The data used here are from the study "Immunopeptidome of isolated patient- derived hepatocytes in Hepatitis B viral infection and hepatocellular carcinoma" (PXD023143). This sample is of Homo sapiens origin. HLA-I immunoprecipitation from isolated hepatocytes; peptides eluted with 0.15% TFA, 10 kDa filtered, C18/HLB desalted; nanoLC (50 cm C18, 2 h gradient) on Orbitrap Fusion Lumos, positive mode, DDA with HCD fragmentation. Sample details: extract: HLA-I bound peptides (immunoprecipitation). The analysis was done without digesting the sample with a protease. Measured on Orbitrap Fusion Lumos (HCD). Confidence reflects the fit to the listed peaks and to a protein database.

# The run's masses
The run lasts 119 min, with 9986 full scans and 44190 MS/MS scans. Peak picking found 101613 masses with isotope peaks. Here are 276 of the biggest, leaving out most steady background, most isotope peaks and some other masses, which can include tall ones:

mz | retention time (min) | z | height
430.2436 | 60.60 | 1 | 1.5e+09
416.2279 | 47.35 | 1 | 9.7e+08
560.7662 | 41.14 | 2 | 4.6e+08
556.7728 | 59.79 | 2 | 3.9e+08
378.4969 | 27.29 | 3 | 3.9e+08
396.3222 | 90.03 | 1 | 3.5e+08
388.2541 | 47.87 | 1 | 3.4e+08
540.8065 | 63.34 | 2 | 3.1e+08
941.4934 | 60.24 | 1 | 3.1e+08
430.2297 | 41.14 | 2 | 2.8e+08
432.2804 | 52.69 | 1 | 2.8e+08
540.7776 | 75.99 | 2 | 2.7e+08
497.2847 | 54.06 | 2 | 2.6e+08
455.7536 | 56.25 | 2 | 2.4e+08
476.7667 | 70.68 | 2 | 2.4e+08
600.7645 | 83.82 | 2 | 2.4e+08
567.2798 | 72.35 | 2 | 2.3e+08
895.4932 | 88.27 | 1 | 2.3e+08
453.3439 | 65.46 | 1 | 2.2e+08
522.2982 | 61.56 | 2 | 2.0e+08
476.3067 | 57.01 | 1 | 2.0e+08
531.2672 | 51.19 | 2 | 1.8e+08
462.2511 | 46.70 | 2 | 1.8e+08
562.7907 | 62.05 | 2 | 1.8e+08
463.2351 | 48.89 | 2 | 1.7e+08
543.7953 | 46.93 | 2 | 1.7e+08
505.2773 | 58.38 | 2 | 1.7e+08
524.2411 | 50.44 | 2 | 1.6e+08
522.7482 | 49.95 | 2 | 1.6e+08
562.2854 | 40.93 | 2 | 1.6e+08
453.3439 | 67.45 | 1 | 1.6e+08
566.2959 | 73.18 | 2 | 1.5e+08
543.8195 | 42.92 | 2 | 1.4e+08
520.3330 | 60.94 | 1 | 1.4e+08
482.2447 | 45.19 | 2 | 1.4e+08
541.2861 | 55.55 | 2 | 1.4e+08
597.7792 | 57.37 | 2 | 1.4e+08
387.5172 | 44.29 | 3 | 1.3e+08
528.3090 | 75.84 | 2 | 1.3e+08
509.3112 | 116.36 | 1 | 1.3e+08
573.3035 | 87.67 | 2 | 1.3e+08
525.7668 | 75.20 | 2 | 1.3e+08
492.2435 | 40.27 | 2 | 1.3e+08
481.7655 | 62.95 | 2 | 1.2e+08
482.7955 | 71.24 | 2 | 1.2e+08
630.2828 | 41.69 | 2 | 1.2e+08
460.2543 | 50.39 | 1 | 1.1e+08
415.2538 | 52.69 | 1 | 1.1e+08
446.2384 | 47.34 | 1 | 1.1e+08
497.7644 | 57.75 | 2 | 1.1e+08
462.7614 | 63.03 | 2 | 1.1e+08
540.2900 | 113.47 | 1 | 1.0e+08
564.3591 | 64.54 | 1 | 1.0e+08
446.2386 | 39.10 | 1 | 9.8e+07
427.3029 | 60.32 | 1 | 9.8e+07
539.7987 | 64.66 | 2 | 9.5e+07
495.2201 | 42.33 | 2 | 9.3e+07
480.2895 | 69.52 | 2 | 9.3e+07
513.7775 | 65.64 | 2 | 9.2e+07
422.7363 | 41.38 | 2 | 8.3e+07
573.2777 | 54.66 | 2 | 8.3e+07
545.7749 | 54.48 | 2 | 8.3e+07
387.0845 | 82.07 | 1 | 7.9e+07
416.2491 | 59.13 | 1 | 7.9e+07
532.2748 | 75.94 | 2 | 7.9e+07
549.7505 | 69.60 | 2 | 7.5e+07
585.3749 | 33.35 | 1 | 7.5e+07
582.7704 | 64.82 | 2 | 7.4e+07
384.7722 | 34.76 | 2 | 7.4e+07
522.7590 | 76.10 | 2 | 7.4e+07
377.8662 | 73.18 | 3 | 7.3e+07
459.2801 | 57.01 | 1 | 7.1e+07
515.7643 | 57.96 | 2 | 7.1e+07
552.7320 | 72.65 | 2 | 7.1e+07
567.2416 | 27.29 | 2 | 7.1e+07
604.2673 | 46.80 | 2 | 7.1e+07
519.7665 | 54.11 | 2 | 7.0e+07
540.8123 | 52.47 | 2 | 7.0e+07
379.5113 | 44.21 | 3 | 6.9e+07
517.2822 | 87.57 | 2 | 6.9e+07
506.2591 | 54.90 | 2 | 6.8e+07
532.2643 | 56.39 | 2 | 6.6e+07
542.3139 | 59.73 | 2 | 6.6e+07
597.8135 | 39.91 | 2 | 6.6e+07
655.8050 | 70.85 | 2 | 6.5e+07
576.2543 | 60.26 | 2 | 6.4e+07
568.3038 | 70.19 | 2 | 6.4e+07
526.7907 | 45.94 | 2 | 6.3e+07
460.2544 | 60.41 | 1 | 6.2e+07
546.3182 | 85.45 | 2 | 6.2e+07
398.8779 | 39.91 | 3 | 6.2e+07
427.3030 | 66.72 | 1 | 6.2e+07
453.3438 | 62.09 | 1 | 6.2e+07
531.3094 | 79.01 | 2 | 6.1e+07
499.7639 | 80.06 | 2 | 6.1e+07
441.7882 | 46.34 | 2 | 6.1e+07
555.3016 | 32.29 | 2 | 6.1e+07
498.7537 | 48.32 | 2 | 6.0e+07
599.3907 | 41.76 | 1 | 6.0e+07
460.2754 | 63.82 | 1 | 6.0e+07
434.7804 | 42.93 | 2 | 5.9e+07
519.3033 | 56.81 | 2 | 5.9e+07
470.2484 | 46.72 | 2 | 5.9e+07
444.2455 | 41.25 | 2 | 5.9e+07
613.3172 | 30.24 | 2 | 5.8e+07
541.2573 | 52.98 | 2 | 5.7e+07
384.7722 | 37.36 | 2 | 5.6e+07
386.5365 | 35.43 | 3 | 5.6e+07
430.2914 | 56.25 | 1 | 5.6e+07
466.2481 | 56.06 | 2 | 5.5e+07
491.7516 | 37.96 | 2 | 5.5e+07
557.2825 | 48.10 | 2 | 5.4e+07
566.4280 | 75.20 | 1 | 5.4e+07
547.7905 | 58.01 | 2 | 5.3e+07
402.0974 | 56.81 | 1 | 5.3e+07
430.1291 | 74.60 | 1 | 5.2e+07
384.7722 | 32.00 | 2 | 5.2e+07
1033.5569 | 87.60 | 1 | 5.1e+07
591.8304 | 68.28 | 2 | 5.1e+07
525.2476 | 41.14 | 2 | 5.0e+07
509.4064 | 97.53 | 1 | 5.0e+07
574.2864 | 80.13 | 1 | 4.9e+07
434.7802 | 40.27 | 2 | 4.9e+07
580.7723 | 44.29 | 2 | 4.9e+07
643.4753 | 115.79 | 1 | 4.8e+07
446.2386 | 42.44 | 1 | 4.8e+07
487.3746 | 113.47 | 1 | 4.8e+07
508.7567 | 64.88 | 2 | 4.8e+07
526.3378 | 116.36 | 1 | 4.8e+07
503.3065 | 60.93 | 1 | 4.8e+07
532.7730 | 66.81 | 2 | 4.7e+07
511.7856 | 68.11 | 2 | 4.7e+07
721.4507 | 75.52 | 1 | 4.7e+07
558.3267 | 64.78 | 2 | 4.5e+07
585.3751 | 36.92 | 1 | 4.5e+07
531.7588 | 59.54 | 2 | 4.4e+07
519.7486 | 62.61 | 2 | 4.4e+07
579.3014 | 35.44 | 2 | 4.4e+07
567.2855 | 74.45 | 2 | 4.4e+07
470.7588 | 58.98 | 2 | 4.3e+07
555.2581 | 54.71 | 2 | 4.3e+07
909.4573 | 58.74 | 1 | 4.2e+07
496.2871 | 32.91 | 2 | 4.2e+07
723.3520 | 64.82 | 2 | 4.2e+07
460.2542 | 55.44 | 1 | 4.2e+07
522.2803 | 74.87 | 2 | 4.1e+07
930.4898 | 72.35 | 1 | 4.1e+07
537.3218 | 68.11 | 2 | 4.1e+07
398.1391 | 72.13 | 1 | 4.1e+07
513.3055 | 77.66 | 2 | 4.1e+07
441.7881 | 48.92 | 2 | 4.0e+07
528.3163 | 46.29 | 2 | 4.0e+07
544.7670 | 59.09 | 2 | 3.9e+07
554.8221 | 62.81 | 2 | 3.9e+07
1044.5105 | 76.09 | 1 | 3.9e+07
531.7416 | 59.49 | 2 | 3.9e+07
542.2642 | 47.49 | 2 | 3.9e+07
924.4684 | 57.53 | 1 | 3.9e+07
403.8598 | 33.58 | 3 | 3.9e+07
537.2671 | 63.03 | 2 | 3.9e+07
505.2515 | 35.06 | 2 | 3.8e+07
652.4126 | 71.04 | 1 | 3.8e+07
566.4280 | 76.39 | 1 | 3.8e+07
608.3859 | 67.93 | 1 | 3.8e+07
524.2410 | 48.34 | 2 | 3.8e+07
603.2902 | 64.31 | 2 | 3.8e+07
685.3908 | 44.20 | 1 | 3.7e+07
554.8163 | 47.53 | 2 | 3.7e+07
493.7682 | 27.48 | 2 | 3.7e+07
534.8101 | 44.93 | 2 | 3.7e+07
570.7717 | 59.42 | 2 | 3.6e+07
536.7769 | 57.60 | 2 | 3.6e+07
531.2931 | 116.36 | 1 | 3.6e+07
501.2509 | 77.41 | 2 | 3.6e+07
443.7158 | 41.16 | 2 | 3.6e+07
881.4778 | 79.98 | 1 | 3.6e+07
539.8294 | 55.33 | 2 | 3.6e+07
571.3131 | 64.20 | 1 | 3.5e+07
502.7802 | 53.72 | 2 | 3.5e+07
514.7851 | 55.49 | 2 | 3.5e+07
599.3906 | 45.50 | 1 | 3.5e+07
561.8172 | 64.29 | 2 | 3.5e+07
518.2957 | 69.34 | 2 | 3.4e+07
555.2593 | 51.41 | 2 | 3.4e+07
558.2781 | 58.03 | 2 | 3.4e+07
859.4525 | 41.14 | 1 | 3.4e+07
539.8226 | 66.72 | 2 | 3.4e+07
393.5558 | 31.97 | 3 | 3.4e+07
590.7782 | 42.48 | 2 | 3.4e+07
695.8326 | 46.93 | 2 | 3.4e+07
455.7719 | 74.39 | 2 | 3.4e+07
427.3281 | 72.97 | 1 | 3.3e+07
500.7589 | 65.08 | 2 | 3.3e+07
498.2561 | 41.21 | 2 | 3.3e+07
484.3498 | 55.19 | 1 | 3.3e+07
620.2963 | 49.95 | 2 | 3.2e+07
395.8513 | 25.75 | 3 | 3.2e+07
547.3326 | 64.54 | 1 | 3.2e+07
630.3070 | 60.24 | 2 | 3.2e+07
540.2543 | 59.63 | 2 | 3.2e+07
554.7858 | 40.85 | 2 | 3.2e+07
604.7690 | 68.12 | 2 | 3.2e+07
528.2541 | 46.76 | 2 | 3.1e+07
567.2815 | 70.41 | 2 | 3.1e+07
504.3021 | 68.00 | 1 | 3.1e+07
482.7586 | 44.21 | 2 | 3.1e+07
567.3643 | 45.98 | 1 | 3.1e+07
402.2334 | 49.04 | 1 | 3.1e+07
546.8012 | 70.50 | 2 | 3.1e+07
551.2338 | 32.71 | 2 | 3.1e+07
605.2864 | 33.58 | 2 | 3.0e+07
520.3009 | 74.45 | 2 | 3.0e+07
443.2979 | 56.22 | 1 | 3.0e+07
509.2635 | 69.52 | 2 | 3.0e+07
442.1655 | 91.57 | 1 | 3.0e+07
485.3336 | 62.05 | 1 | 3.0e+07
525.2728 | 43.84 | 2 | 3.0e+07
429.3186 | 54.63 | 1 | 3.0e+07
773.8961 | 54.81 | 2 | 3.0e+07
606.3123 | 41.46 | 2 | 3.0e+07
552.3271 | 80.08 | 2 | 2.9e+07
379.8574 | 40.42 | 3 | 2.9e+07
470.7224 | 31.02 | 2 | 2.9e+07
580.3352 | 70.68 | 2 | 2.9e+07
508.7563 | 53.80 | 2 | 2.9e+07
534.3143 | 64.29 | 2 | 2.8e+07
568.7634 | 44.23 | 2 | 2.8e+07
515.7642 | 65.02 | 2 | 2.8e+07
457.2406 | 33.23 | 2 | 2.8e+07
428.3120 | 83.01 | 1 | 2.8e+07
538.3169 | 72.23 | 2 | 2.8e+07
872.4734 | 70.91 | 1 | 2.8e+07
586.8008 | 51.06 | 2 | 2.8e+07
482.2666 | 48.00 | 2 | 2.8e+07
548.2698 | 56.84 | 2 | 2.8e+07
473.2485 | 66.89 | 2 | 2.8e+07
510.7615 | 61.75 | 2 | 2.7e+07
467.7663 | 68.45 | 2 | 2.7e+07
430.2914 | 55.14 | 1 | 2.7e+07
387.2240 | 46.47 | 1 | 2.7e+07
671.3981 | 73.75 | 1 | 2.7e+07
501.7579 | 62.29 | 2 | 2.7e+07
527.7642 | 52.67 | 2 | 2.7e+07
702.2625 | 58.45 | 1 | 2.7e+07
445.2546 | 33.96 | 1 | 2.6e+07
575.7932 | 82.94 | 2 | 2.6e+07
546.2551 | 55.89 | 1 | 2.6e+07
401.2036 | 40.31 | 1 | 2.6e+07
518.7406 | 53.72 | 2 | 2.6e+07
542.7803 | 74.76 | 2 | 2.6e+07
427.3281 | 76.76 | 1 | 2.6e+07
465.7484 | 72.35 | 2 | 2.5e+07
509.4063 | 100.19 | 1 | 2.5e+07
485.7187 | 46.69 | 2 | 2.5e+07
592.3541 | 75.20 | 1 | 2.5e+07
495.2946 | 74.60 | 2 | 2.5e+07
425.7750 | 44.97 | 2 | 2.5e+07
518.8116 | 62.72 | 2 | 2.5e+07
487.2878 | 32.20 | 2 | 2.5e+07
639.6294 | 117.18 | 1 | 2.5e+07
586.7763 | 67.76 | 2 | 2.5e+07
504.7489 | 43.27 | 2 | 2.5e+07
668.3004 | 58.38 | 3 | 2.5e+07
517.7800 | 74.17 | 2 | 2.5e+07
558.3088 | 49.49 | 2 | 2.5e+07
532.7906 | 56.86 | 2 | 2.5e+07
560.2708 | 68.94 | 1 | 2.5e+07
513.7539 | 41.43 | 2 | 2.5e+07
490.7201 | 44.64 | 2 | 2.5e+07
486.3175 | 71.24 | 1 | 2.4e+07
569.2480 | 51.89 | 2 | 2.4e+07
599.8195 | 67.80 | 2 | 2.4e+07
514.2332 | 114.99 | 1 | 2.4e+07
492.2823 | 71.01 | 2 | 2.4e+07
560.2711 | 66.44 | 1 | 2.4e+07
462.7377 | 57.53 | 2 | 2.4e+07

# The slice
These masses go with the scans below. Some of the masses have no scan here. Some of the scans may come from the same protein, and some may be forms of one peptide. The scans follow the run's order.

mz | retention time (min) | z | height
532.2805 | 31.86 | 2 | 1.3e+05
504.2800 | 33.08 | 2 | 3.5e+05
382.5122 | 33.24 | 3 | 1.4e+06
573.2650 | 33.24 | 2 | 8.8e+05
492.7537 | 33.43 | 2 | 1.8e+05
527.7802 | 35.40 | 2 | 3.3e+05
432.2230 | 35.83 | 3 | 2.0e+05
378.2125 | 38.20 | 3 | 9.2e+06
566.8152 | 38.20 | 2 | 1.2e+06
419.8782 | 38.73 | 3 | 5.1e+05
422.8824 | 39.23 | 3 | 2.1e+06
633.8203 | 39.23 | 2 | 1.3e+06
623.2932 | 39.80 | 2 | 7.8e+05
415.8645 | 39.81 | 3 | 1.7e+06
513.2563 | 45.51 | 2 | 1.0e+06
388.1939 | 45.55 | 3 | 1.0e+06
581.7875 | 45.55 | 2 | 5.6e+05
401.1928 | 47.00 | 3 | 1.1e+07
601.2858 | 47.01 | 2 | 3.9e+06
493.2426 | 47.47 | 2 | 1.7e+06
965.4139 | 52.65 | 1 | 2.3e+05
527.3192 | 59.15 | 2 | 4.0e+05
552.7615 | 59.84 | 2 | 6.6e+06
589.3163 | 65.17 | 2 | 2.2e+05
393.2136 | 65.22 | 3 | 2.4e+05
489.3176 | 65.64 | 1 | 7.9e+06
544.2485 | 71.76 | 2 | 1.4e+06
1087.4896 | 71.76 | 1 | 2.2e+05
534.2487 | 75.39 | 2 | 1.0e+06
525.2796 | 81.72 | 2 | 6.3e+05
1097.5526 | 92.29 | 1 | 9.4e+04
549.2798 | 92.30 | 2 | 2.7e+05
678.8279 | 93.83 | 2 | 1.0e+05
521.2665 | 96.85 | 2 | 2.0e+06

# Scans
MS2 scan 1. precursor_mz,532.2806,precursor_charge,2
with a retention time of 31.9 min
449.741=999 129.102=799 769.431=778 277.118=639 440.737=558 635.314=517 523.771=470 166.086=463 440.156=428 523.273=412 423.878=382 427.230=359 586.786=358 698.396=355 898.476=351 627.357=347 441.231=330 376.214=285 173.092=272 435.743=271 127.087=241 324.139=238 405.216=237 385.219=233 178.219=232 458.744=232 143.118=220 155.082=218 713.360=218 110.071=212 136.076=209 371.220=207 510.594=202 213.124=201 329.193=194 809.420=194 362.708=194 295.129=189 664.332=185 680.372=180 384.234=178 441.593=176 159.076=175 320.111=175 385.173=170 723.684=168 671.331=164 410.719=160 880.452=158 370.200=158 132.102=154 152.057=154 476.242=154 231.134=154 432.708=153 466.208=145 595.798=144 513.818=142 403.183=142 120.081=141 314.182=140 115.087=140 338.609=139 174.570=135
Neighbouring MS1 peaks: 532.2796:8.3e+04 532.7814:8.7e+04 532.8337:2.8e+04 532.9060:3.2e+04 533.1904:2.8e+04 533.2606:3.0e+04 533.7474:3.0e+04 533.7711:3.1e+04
Matches:
* QRVKDAAEF	0.99
Assignments: 449.741: b8++, 769.431: b7, 277.118: y2-H2O, 440.737: b8-H2O++, 523.771: parent-NH3++, 166.086: y1, 523.273: parent-H2O++, 698.396: b6, 898.476: b8, 627.357: b5, 441.231: b8-NH3++, 376.214: b7-H2O++, 385.219: b7++, 295.129: y2, 384.234: b3, 120.081: imm F, 314.182: b5++

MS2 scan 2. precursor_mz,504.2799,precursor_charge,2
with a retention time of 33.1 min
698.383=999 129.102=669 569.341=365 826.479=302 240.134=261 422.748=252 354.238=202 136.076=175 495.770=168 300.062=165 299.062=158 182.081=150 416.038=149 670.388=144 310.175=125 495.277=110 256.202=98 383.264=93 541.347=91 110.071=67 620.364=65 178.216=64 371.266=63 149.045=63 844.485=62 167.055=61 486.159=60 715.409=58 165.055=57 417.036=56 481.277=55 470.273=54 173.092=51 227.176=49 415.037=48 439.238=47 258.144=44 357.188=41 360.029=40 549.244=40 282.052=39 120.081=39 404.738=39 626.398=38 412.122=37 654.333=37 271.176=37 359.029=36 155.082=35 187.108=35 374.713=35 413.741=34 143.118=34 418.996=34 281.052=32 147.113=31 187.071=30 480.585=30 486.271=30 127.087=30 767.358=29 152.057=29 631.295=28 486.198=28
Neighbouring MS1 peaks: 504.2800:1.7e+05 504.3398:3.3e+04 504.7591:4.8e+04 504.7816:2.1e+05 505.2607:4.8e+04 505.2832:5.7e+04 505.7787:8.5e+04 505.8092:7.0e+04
Matches:
* AERLVEKY	0.99
Assignments: 698.383: b6, 569.341: b5, 826.479: b7, 136.076: imm Y, 495.770: parent-NH3++, 182.081: y1, 670.388: a6, 310.175: y2, 495.277: parent-H2O++, 541.347: a5, 470.273: b4, 173.092: a2, 357.188: b3, 404.738: b7-H2O++, 413.741: b7++

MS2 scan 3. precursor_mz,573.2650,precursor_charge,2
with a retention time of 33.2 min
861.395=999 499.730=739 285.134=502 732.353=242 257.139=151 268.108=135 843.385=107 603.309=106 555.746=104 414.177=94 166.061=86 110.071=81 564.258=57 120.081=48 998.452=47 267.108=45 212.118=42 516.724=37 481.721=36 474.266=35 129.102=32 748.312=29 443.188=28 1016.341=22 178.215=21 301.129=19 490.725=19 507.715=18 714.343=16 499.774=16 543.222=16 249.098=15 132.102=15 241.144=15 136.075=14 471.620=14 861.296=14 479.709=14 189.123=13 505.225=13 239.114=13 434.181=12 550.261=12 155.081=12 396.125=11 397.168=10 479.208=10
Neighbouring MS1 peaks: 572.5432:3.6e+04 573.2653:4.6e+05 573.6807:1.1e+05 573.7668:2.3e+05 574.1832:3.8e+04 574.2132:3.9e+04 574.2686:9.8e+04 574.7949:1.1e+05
Matches:
* FHEEEREGL	0.99
Assignments: 861.395: y7, 499.730: y8++, 285.134: b2, 732.353: y6, 257.139: a2, 843.385: y7-H2O, 603.309: y5, 414.177: b3, 110.071: imm H, 564.258: parent-H2O++, 120.081: imm F, 998.452: y8, 267.108: internal HE, 474.266: y4, 490.725: y8-H2O++, 507.715: b8++, 714.343: y6-H2O, 543.222: b4, 249.098: internal HE-H2O, 132.102: y1, 189.123: y2, 239.114: internal HE-CO, 479.208: b7++

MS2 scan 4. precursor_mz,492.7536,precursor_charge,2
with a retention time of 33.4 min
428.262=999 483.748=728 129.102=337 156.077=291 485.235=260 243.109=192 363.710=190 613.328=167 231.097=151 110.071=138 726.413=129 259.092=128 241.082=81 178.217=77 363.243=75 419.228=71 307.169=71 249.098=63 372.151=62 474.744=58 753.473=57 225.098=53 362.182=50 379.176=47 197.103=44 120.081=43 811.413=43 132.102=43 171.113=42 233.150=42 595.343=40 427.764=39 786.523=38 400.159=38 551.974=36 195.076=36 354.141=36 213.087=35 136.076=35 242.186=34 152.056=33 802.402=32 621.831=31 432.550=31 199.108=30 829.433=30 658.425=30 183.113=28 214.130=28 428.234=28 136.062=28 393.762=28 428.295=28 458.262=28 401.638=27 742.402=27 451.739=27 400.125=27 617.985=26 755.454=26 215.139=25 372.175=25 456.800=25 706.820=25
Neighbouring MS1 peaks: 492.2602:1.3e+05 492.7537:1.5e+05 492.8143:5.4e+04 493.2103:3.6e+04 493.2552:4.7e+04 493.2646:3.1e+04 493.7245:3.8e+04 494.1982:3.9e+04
Matches:
* EELKLESH	0.99
Assignments: 483.748: parent-H2O++, 156.077: y1, 485.235: y4, 243.109: y2, 363.710: y6++, 613.328: y5, 231.097: a2, 110.071: imm H, 726.413: y6, 259.092: b2, 241.082: b2-H2O, 419.228: y7-H2O++, 307.169: y5++, 372.151: y3, 225.098: y2-H2O, 811.413: b7-H2O, 595.343: b5-H2O, 354.141: y3-H2O, 242.186: internal LK, 829.433: b7, 428.234: y7++, 458.262: internal KLES, 742.402: b6, 372.175: b3

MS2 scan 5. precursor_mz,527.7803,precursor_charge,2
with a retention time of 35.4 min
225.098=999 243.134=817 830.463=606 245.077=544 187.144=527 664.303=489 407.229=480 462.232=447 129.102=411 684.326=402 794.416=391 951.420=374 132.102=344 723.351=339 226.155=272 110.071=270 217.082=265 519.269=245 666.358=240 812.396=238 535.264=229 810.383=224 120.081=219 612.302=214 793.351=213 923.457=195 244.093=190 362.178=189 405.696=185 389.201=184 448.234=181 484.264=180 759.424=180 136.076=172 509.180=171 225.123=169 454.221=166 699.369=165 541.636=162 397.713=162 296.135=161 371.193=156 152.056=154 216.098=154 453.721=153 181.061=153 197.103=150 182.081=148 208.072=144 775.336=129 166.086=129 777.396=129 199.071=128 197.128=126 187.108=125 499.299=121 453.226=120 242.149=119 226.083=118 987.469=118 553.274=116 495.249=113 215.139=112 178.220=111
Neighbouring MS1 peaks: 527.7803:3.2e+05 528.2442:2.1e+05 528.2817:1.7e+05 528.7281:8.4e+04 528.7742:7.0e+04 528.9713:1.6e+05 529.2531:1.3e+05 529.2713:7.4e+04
Matches:
* SHAKELQEL	0.99
Assignments: 225.098: b2, 243.134: y2-H2O, 830.463: y7, 462.232: b8++, 794.416: b7, 132.102: y1, 110.071: imm H, 519.269: parent-NH3++, 666.358: b6, 535.264: b5-H2O, 923.457: b8, 389.201: y3, 484.264: y8++, 759.424: y6, 454.221: b8-NH3++ isotope, 397.713: b7++, 296.135: b3, 371.193: y3-H2O, 453.721: b8-NH3++, 197.103: a2, 777.396: b7-NH3, 453.226: b8-H2O++, 242.149: internal LQ, 553.274: b5

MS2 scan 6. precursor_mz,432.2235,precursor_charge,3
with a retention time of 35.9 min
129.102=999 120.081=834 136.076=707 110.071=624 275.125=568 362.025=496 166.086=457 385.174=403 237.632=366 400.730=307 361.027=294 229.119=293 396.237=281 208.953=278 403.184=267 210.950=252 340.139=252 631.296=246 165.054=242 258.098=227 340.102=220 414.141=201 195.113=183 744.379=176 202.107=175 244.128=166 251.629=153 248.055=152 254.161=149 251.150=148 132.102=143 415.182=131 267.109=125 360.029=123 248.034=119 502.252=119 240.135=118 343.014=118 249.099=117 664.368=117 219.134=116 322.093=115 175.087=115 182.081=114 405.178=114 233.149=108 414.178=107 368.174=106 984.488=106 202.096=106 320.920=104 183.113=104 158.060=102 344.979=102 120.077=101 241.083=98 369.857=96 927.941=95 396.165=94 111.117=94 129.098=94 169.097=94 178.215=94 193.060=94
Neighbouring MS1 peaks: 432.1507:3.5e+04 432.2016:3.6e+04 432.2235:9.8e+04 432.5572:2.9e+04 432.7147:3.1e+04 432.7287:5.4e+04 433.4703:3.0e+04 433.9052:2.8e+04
Matches:
* HHQVEIKQEF	0.99
Assignments: 120.081: imm F, 110.071: imm H, 275.125: b2, 166.086: y1, 385.174: b3-H2O, 403.184: b3, 631.296: b5, 744.379: b6, 251.629: b4++, 502.252: b4, 664.368: y5, 405.178: y3-H2O, 202.096: b3++

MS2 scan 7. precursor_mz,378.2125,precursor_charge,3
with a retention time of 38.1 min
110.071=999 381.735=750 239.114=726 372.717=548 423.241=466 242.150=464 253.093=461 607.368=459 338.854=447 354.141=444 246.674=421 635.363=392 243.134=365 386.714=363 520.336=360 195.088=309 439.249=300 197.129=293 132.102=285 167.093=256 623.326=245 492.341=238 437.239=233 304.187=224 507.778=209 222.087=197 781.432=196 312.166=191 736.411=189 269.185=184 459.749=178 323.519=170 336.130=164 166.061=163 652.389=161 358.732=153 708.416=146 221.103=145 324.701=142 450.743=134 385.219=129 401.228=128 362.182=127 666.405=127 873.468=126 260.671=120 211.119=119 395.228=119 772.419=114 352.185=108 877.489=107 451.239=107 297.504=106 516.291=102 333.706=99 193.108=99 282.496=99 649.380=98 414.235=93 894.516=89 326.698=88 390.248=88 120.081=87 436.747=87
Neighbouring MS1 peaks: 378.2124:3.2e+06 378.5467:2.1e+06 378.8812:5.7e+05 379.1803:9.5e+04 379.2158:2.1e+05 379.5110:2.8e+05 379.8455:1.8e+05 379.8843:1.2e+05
Matches:
* THDLRIHQL	0.99
Assignments: 110.071: imm H, 381.735: y6-NH3++, 239.114: b2, 242.150: y2-H2O, 253.093: internal HD, 354.141: b3, 243.134: y2-NH3, 520.336: internal LRIH, 439.249: y7-NH3++, 132.102: y1, 623.326: b5, 437.239: b7++, 507.778: y8-NH3++, 312.166: b5++, 736.411: b6, 336.130: b3-H2O, 708.416: a6, 221.103: b2-H2O, 385.219: internal DLR, 666.405: y5, 873.468: b7, 211.119: a2, 877.489: y7-NH3, 516.291: y8++, 333.706: y5++, 649.380: y5-NH3, 894.516: y7, 390.248: y6++

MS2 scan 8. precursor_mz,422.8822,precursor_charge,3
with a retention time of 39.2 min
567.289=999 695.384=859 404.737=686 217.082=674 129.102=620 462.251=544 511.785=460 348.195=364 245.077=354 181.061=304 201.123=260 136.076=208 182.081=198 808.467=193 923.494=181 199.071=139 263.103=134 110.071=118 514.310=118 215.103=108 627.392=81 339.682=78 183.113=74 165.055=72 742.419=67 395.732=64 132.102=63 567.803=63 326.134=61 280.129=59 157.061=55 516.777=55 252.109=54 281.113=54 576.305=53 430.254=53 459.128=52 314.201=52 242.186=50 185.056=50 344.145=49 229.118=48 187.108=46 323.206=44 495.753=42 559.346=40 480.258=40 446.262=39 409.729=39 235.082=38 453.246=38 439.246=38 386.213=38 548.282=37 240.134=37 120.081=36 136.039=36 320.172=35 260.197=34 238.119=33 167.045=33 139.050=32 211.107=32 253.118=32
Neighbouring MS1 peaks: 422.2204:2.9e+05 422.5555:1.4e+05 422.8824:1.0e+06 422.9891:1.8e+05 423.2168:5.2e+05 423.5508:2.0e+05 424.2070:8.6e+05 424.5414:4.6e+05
Matches:
* DEVDIKSRAAY	0.99
Assignments: 567.289: y5, 695.384: y6, 404.737: y7++, 217.082: a2, 462.251: y8++, 511.785: y9++, 348.195: y6++, 245.077: b2, 201.123: internal EV-CO, 136.076: imm Y, 182.081: y1, 808.467: y7, 923.494: y8, 215.103: internal VD, 339.682: y6-NH3++, 395.732: y7-H2O++, 326.134: b3-H2O, 576.305: y10++, 242.186: internal IK, 344.145: b3, 229.118: internal EV, 187.108: internal VD-CO, 480.258: y4, 453.246: y8-H2O++, 386.213: internal SRAA, 211.107: internal EV-H2O, 253.118: y2

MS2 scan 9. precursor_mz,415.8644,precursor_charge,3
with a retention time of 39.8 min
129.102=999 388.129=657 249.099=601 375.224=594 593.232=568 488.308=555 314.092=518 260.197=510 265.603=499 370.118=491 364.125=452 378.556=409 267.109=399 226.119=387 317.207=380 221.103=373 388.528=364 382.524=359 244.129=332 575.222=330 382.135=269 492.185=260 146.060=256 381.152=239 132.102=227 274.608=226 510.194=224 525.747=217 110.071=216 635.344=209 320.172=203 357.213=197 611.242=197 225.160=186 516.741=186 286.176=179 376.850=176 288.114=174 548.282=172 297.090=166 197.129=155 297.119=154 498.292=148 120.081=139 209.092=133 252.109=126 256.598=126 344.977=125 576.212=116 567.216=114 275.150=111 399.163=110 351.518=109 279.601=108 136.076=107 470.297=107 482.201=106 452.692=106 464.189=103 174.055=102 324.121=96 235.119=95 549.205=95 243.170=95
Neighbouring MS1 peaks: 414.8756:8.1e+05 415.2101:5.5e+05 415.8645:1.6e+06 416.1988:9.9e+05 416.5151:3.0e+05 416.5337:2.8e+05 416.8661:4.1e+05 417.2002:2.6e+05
Matches:
* EHDQTM[Oxidation]LDKL	0.99
Assignments: 249.099: b2-H2O, 375.224: y3, 593.232: b5-H2O, 488.308: y4, 260.197: y2, 364.125: b3-H2O, 267.109: b2, 382.135: b3, 492.185: b4-H2O, 381.152: internal HDQ, 132.102: y1, 510.194: b4, 110.071: imm H, 635.344: y5, 357.213: y3-H2O, 611.242: b5, 297.119: b5-H2O++, 470.297: y4-H2O, 482.201: a4, 243.170: y2-NH3

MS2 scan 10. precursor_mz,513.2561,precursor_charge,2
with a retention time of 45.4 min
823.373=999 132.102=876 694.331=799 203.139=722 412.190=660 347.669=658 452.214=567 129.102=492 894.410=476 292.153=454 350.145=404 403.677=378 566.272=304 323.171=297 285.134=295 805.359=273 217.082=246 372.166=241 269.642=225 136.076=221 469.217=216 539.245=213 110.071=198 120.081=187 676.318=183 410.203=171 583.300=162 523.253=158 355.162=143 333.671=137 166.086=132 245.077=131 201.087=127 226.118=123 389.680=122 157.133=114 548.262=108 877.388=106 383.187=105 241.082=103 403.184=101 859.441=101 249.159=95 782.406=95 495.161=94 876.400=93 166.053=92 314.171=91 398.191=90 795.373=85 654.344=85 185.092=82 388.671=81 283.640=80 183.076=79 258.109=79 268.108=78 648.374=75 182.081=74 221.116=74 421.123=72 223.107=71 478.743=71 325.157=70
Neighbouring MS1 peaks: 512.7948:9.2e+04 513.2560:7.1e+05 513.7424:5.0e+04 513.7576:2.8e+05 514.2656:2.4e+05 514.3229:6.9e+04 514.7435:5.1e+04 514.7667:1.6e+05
Matches:
* FHSPPQEAL	0.99
Assignments: 823.373: b7, 132.102: y1, 694.331: b6, 203.139: y2, 412.190: b7++, 347.669: b6++, 452.214: internal PPQE, 894.410: b8, 403.677: b7-NH3++, 566.272: b5, 323.171: internal PPQ, 285.134: b2, 805.359: b7-H2O, 372.166: b3, 469.217: b4, 110.071: imm H, 120.081: imm F, 676.318: b6-H2O, 410.203: internal SPPQ, 523.253: internal PPQEA, 355.162: internal PQE, 201.087: internal EA, 226.118: internal PQ, 548.262: b5-H2O, 877.388: b8-NH3, 403.184: b7-H2O++, 876.400: b8-H2O, 314.171: y3-H2O, 795.373: a7, 654.344: y6, 185.092: internal SP, 283.640: b5++, 183.076: internal EA-H2O, 258.109: internal QE

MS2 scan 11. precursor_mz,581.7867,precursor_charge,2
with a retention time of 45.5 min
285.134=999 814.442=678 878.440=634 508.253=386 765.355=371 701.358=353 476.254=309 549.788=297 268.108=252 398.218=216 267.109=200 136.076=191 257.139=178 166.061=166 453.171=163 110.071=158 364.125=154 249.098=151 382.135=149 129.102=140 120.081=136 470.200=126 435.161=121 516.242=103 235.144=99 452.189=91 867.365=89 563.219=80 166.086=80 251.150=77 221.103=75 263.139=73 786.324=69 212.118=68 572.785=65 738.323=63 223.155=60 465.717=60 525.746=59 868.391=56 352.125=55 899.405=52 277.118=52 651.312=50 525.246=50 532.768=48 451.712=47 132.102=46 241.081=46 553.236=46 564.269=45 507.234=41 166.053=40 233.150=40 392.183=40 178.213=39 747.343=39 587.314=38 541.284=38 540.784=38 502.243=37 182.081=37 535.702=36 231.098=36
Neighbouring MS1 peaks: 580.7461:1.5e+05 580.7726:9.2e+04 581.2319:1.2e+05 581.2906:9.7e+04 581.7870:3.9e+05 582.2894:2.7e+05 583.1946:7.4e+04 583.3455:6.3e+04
Matches:
* FHINM[Oxidation]RDTL	0.99
Assignments: 285.134: b2, 814.442: y7-CH4SO, 878.440: y7, 508.253: y8++, 765.355: y6, 701.358: y6-CH4SO, 476.254: y8-CH4SO++, 549.788: parent-CH4SO++, 398.218: b3, 257.139: a2, 110.071: imm H, 120.081: imm F, 516.242: b8++, 572.785: parent-H2O++, 465.717: b7++, 651.312: y5, 132.102: y1, 507.234: b8-H2O++, 233.150: y2, 747.343: y6-H2O, 587.314: y5-CH4SO

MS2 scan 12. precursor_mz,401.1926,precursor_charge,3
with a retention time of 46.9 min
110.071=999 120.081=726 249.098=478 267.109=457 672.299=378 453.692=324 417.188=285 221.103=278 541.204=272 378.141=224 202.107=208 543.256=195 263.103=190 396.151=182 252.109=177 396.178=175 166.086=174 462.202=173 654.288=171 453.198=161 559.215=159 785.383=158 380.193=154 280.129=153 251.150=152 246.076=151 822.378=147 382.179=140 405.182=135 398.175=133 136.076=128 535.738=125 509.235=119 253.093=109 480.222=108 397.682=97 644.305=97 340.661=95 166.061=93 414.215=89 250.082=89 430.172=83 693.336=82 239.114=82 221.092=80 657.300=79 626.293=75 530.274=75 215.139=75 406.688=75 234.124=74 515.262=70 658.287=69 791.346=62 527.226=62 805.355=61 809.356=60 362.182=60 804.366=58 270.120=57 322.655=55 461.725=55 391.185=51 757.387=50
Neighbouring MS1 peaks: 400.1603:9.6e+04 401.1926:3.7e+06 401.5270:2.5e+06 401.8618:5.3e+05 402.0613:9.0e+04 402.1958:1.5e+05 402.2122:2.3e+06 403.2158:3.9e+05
Matches:
* LEHEYIHNF	0.99
Assignments: 110.071: imm H, 120.081: imm F, 249.098: internal EH-H2O, 267.109: internal EH, 672.299: b5, 417.188: y3, 378.141: internal EHE-H2O, 543.256: internal HEYI, 263.103: y2-NH3, 396.151: internal EHE, 252.109: internal HN, 166.086: y1, 654.288: b5-H2O, 559.215: internal EHEY, 785.383: b6, 380.193: b3, 280.129: y2, 251.150: internal IH, 822.378: y6, 136.076: imm Y, 535.738: y8-H2O++, 509.235: b4, 480.222: y7++, 644.305: a5, 414.215: internal YIH, 430.172: internal HEY, 693.336: y5, 239.114: internal EH-CO, 530.274: y4, 215.139: a2, 805.355: y6-NH3, 362.182: b3-H2O, 804.366: y6-H2O, 461.725: b7++, 757.387: a6

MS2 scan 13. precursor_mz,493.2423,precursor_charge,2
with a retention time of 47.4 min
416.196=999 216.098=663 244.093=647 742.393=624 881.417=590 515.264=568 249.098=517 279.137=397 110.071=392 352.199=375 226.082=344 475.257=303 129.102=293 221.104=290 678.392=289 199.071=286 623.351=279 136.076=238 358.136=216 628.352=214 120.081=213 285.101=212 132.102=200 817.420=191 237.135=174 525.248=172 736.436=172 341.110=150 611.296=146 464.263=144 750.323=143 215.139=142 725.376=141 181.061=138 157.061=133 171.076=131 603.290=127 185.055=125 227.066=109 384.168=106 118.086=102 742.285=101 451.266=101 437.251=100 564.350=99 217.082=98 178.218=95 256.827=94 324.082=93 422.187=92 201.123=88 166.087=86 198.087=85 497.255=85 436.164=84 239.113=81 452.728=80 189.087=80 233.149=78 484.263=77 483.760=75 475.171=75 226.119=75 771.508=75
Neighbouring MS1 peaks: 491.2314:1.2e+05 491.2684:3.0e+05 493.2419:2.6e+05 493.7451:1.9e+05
Matches:
* NENLVHM[Oxidation]I	0.99
Assignments: 416.196: y3, 216.098: a2, 244.093: b2, 742.393: y6, 515.264: y4, 279.137: y2, 110.071: imm H, 352.199: y3-CH4SO, 226.082: b2-H2O, 678.392: y6-CH4SO, 358.136: b3, 628.352: y5, 285.101: internal HM[Oxidation], 132.102: y1, 237.135: internal VH, 341.110: b3-NH3, 464.263: internal NLVH, 215.139: y2-CH4SO, 227.066: b2-NH3, 384.168: internal VHM[Oxidation], 451.266: y4-CH4SO, 564.350: y5-CH4SO, 497.255: y4-H2O

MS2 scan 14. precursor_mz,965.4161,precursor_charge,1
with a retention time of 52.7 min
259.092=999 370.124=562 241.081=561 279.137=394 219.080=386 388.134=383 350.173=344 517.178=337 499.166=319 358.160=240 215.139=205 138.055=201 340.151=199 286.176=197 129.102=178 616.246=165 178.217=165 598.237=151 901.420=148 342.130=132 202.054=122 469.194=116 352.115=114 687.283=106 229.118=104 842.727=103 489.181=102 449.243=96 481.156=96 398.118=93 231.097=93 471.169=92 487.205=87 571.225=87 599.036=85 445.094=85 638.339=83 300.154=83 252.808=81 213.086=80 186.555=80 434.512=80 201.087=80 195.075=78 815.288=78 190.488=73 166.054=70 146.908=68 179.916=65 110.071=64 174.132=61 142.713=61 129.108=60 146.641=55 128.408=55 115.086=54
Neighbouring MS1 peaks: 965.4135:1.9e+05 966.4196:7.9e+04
Matches:
* EEEVEALM[Oxidation]	0.65
* EEEEVM[Oxidation]IA	0.30
Assignments (best match): 259.092: b2, 279.137: y2, 388.134: b3, 350.173: y3, 358.160: internal EEV, 215.139: y2-CH4SO, 340.151: internal EEV-H2O, 286.176: y3-CH4SO, 616.246: b5, 598.237: b5-H2O, 901.420: parent-CH4SO, 469.194: b4-H2O, 687.283: b6, 231.097: a2, 487.205: b4, 300.154: internal VEA, 166.054: y1

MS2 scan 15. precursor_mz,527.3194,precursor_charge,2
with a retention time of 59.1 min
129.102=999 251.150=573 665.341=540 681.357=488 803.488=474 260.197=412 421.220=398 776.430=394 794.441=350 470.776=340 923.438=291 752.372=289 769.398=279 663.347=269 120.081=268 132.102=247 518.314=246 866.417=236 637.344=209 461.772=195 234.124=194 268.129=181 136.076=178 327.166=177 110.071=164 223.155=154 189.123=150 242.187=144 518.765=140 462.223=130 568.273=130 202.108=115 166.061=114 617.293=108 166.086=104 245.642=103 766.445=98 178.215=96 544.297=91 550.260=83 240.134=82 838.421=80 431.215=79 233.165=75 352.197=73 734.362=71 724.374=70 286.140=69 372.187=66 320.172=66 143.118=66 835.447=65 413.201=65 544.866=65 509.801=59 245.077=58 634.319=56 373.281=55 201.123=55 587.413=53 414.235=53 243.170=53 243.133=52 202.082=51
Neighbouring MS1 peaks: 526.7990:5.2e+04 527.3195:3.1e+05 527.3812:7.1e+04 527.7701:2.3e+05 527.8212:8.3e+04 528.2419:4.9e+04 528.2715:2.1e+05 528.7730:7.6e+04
Matches:
* LHTDTLLKI	0.99
Assignments: 251.150: b2, 681.357: b6, 803.488: y7, 260.197: y2, 776.430: b7-H2O, 794.441: b7, 470.776: y8++, 663.347: b6-H2O, 132.102: y1, 518.314: parent-H2O++, 461.772: b8++, 110.071: imm H, 223.155: a2, 242.187: y2-H2O, 568.273: b5, 766.445: a7, 550.260: b5-H2O, 431.215: internal TDTL, 352.197: b3, 373.281: y3, 587.413: y5, 243.170: y2-NH3

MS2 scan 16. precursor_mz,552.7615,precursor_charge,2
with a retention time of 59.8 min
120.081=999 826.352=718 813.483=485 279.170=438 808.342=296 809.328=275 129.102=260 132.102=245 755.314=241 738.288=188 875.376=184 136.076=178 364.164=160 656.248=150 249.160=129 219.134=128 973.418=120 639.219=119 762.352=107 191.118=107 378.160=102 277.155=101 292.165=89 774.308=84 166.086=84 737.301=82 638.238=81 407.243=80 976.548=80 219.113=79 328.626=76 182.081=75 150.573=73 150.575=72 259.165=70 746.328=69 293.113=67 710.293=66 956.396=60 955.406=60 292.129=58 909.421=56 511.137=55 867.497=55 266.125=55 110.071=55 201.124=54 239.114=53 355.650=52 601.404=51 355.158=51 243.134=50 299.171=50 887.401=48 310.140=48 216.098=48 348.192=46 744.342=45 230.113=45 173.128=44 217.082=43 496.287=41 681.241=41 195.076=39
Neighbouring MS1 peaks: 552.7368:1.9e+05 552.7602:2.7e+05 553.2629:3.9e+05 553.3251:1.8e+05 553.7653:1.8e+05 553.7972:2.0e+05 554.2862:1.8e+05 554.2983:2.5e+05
Matches:
* QHQM[Oxidation]DVAFL	0.99
Assignments: 120.081: imm F, 826.352: b7, 279.170: y2, 808.342: b7-H2O, 809.328: b7-NH3, 132.102: y1, 755.314: b6, 738.288: b6-NH3, 656.248: b5, 973.418: b8, 639.219: b5-NH3, 762.352: b7-CH4SO, 191.118: internal AF-CO, 378.160: b6++, 737.301: b6-H2O, 638.238: b5-H2O, 219.113: internal AF, 328.626: b5++, 956.396: b8-NH3, 955.406: b8-H2O, 909.421: b8-CH4SO, 266.125: b2, 110.071: imm H

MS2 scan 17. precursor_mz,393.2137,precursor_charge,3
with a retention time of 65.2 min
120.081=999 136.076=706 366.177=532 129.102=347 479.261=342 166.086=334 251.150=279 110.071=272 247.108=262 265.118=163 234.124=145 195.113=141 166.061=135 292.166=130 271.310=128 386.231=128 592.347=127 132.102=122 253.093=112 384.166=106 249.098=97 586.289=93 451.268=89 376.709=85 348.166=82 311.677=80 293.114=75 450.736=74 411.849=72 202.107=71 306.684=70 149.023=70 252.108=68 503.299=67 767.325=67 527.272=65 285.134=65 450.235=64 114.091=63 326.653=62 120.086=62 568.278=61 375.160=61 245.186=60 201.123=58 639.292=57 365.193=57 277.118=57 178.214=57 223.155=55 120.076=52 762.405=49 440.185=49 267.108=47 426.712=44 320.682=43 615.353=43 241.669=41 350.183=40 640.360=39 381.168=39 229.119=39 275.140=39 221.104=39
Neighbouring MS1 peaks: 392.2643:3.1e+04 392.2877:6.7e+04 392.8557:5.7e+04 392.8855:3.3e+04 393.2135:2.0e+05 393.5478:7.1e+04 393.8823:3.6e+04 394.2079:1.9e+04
Matches:
* IHDLLKYEF	0.99
Assignments: 120.081: imm F, 136.076: imm Y, 366.177: b3, 479.261: b4, 166.086: y1, 251.150: b2, 110.071: imm H, 265.118: internal YE-CO, 292.166: internal KY, 592.347: b5, 253.093: internal HD, 586.289: y4, 451.268: a4, 348.166: b3-H2O, 293.114: internal YE, 285.134: y4-NH3++, 568.278: y4-H2O, 201.123: internal DL-CO, 277.118: y2-H2O, 223.155: a2, 440.185: y3-H2O, 229.119: internal DL

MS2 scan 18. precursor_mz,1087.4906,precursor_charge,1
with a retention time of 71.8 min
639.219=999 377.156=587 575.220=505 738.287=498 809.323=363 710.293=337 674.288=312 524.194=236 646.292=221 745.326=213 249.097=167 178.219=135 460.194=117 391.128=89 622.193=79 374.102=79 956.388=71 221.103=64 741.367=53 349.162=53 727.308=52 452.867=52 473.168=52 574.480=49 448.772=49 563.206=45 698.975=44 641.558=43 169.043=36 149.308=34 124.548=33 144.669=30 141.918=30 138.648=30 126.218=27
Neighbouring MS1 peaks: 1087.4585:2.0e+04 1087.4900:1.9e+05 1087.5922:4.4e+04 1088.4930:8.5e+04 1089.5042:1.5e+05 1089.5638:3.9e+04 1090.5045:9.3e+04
Relative to scan 16, this peptide measures about 17.03 Da lighter. Shifted by that mass: that scan's b2 to 249.097, b5 to 639.219, b6 to 738.287, b7 to 809.323, b8 to 956.388.
Matches:
* [Gln->pyro-Glu]-QHQM[Oxidation]DVAFL	0.99
Assignments: 639.219: b5, 377.156: b3, 575.220: b5-CH4SO, 738.287: b6, 809.323: b7, 710.293: a6, 674.288: b6-CH4SO, 524.194: b4, 745.326: b7-CH4SO, 249.097: b2, 460.194: b4-CH4SO, 391.128: internal QM[Oxidation]D, 622.193: b5-NH3, 956.388: b8, 221.103: a2, 349.162: a3

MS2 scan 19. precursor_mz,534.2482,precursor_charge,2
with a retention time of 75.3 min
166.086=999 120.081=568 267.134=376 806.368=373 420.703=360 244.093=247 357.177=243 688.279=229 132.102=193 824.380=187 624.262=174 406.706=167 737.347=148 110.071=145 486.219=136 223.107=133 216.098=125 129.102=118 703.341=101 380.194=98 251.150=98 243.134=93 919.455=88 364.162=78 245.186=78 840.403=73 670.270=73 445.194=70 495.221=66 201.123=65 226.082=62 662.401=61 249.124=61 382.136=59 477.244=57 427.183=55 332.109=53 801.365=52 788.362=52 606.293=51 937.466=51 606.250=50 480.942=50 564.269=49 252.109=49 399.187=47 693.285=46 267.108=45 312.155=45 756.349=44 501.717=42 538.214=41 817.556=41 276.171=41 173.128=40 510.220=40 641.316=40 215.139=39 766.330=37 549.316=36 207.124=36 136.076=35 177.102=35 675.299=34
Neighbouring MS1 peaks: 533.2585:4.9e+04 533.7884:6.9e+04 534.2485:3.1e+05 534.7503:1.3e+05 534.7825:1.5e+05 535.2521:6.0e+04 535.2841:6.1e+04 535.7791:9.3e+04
Matches:
* NELESDLTF	0.99
Assignments: 166.086: y1, 120.081: imm F, 267.134: y2, 244.093: b2, 357.177: b3, 688.279: b6, 486.219: b4, 216.098: a2, 243.134: internal EL, 670.270: b6-H2O, 445.194: internal LESD, 226.082: b2-H2O, 249.124: y2-H2O, 332.109: internal ESD, 801.365: b7, 564.269: y5-H2O, 215.139: internal LT
Further peaks fit a co-eluting peptide: EHDIELSLI (2+), giving 132.102: y1, 245.186: y2, 267.108: b2, 382.136: b3, 495.221: b4, 624.262: b5, 737.347: b6, 824.380: b7, 937.466: b8

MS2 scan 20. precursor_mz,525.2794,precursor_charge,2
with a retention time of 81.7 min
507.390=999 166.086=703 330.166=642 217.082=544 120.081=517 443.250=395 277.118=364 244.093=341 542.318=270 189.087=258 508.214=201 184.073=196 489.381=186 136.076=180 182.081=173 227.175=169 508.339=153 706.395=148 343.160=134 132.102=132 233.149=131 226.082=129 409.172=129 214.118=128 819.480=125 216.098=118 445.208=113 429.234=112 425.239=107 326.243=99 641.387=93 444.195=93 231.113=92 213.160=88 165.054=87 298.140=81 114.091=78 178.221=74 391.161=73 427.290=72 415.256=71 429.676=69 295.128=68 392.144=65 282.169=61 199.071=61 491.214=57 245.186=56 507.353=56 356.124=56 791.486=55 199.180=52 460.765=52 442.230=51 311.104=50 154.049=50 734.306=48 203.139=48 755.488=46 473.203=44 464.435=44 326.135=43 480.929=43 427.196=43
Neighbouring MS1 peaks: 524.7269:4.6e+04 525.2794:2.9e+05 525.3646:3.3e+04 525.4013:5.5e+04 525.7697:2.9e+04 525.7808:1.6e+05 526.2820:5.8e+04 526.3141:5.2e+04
Matches:
* SEILVVNEF	0.99
Assignments: 166.086: y1, 330.166: b3, 217.082: b2, 120.081: imm F, 443.250: b4, 277.118: y2-H2O, 244.093: internal NE, 542.318: b5, 189.087: a2, 227.175: internal IL, 343.160: internal VNE, 226.082: internal NE-H2O, 409.172: y3, 214.118: internal VN, 216.098: internal NE-CO, 425.239: b4-H2O, 326.243: internal ILV, 641.387: b6, 213.160: internal LV, 391.161: y3-H2O, 415.256: a4, 295.128: y2, 392.144: y3-NH3, 199.071: b2-H2O, 491.214: y4-NH3, 199.180: internal IL-CO, 442.230: internal VVNE

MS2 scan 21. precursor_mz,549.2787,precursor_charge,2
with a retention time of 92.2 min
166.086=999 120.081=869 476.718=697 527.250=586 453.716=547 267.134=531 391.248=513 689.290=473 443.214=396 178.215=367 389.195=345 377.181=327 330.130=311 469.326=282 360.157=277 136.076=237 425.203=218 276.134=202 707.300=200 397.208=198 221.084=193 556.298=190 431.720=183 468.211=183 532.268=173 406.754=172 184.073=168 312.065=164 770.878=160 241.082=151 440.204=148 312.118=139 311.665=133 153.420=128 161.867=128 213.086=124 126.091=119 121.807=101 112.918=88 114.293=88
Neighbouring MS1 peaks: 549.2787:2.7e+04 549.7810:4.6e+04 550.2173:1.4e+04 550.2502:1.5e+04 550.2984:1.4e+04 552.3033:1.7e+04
Matches:
* EEALIFQTF	0.99
Assignments: 166.086: y1, 120.081: imm F, 267.134: y2, 443.214: b4, 377.181: y3-H2O, 330.130: b3, 425.203: b4-H2O, 556.298: b5, 241.082: b2-H2O, 312.118: b3-H2O

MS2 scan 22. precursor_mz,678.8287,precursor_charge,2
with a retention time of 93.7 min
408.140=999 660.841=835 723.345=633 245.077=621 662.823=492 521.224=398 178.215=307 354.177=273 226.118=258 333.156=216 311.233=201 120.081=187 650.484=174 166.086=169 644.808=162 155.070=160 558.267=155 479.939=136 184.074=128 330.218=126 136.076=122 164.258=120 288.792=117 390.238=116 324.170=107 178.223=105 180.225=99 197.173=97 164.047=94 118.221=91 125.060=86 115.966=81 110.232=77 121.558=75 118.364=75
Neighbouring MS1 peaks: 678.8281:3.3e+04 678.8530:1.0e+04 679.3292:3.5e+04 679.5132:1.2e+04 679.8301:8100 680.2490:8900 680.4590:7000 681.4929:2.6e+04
Matches:
* DEYLIPQQGFF	0.99
Assignments: 408.140: b3, 723.345: y6, 245.077: b2, 521.224: b4, 354.177: internal PQQ, 333.156: internal QGF, 120.081: imm F, 166.086: y1, 558.267: internal PQQGF, 136.076: imm Y, 390.238: internal YLI

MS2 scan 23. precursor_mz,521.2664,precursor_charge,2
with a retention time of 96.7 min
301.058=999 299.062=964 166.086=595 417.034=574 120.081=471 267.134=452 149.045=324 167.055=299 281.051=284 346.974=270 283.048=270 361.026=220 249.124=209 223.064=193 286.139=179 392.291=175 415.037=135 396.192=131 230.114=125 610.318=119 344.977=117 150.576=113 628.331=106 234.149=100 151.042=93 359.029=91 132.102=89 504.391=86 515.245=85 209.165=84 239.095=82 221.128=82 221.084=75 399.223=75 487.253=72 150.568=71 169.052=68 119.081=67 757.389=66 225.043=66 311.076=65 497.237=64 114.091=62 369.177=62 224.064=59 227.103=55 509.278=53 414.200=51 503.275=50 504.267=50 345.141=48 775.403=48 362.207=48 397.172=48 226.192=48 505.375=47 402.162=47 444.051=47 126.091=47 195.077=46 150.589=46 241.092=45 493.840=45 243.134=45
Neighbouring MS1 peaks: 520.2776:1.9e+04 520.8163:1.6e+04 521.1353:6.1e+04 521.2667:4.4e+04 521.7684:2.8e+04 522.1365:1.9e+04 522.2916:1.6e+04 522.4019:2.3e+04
Matches:
* TQDGLLFTF	0.99
Assignments: 166.086: y1, 120.081: imm F, 267.134: y2, 249.124: y2-H2O, 286.139: internal DGL, 396.192: y3-H2O, 230.114: b2, 610.318: b6-H2O, 628.331: b6, 515.245: b5, 399.223: internal DGLL, 487.253: a5, 757.389: b7-H2O, 497.237: b5-H2O, 509.278: y4-H2O, 414.200: y3, 345.141: b3, 775.403: b7, 362.207: internal LFT, 402.162: b4

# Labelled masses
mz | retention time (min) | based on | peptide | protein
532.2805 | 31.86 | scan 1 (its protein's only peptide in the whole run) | QRVKDAAEF | VAV1 (rests on one peptide)
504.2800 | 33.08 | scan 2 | AERLVEKY | SPTBN2
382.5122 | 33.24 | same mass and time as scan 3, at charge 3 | FHEEEREGL | PDXDC1 (or a close relative)
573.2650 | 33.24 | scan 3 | FHEEEREGL | PDXDC1 (or a close relative)
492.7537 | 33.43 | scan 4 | EELKLESH | HERC5
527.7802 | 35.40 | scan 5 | SHAKELQEL | GOLGB1
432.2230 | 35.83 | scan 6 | HHQVEIKQEF | GK3 (or a close relative)
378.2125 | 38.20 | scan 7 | THDLRIHQL | VPS13D
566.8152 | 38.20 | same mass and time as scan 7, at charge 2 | THDLRIHQL | VPS13D
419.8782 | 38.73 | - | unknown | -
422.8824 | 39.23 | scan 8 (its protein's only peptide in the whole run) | DEVDIKSRAAY | FTO (rests on one peptide)
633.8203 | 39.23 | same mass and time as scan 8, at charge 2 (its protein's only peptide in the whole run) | DEVDIKSRAAY | FTO (rests on one peptide)
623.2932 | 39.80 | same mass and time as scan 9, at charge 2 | EHDQTM[Oxidation]LDKL | CLASP1
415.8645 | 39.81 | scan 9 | EHDQTM[Oxidation]LDKL | CLASP1
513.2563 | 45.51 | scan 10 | FHSPPQEAL | HERC5
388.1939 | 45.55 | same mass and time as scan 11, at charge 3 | FHINM[Oxidation]RDTL | VPS13D
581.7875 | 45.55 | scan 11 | FHINM[Oxidation]RDTL | VPS13D
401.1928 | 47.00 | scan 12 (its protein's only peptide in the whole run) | LEHEYIHNF | MAPRE3 (or a close relative) (rests on one peptide)
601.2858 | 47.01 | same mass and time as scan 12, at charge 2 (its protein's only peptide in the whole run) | LEHEYIHNF | MAPRE3 (or a close relative) (rests on one peptide)
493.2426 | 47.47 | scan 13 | NENLVHM[Oxidation]I | BCAS2
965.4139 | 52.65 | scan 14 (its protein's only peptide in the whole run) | EEEVEALM[Oxidation] (uncertain) | MYL1, if the peptide is right (rests on one peptide)
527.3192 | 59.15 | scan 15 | LHTDTLLKI | HERC5
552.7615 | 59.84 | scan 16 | QHQM[Oxidation]DVAFL | PDXDC1 (or a close relative)
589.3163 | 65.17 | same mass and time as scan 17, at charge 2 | IHDLLKYEF | UFC1
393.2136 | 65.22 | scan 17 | IHDLLKYEF | UFC1
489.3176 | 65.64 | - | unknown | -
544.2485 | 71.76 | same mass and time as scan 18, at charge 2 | [Gln->pyro-Glu]-QHQM[Oxidation]DVAFL | PDXDC1 (or a close relative)
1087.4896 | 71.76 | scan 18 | [Gln->pyro-Glu]-QHQM[Oxidation]DVAFL | PDXDC1 (or a close relative)
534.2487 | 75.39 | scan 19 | NELESDLTF | PDXDC1
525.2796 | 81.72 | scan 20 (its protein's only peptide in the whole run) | SEILVVNEF | ABCG5 (rests on one peptide)
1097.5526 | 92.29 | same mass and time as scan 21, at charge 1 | EEALIFQTF | VPS13D
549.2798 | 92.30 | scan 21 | EEALIFQTF | VPS13D
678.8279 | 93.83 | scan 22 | DEYLIPQQGFF | EGFR
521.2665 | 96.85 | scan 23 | TQDGLLFTF | HERC5

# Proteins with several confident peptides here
- Scans 3, 16, 18 and 19: 3 peptides of Pyridoxal-dependent decarboxylase domain-containing protein 1 (PDXDC1, Q6P996). These scans cover residues 138-146, 213-221 and 553-561 of its 788 residues. 2 of the peptides could also come from a close relative.
- Scans 4, 10, 15 and 23: 4 peptides of E3 ISG15--protein ligase HERC5 (HERC5, Q9UII4). These scans cover residues 259-267, 348-355, 479-487 and 645-653 of its 1024 residues.
- Scans 7, 11 and 21: 3 peptides of Intermembrane lipid transfer protein VPS13D (VPS13D, Q5THJ4). These scans cover residues 1942-1950, 2964-2972 and 3478-3486 of its 4388 residues.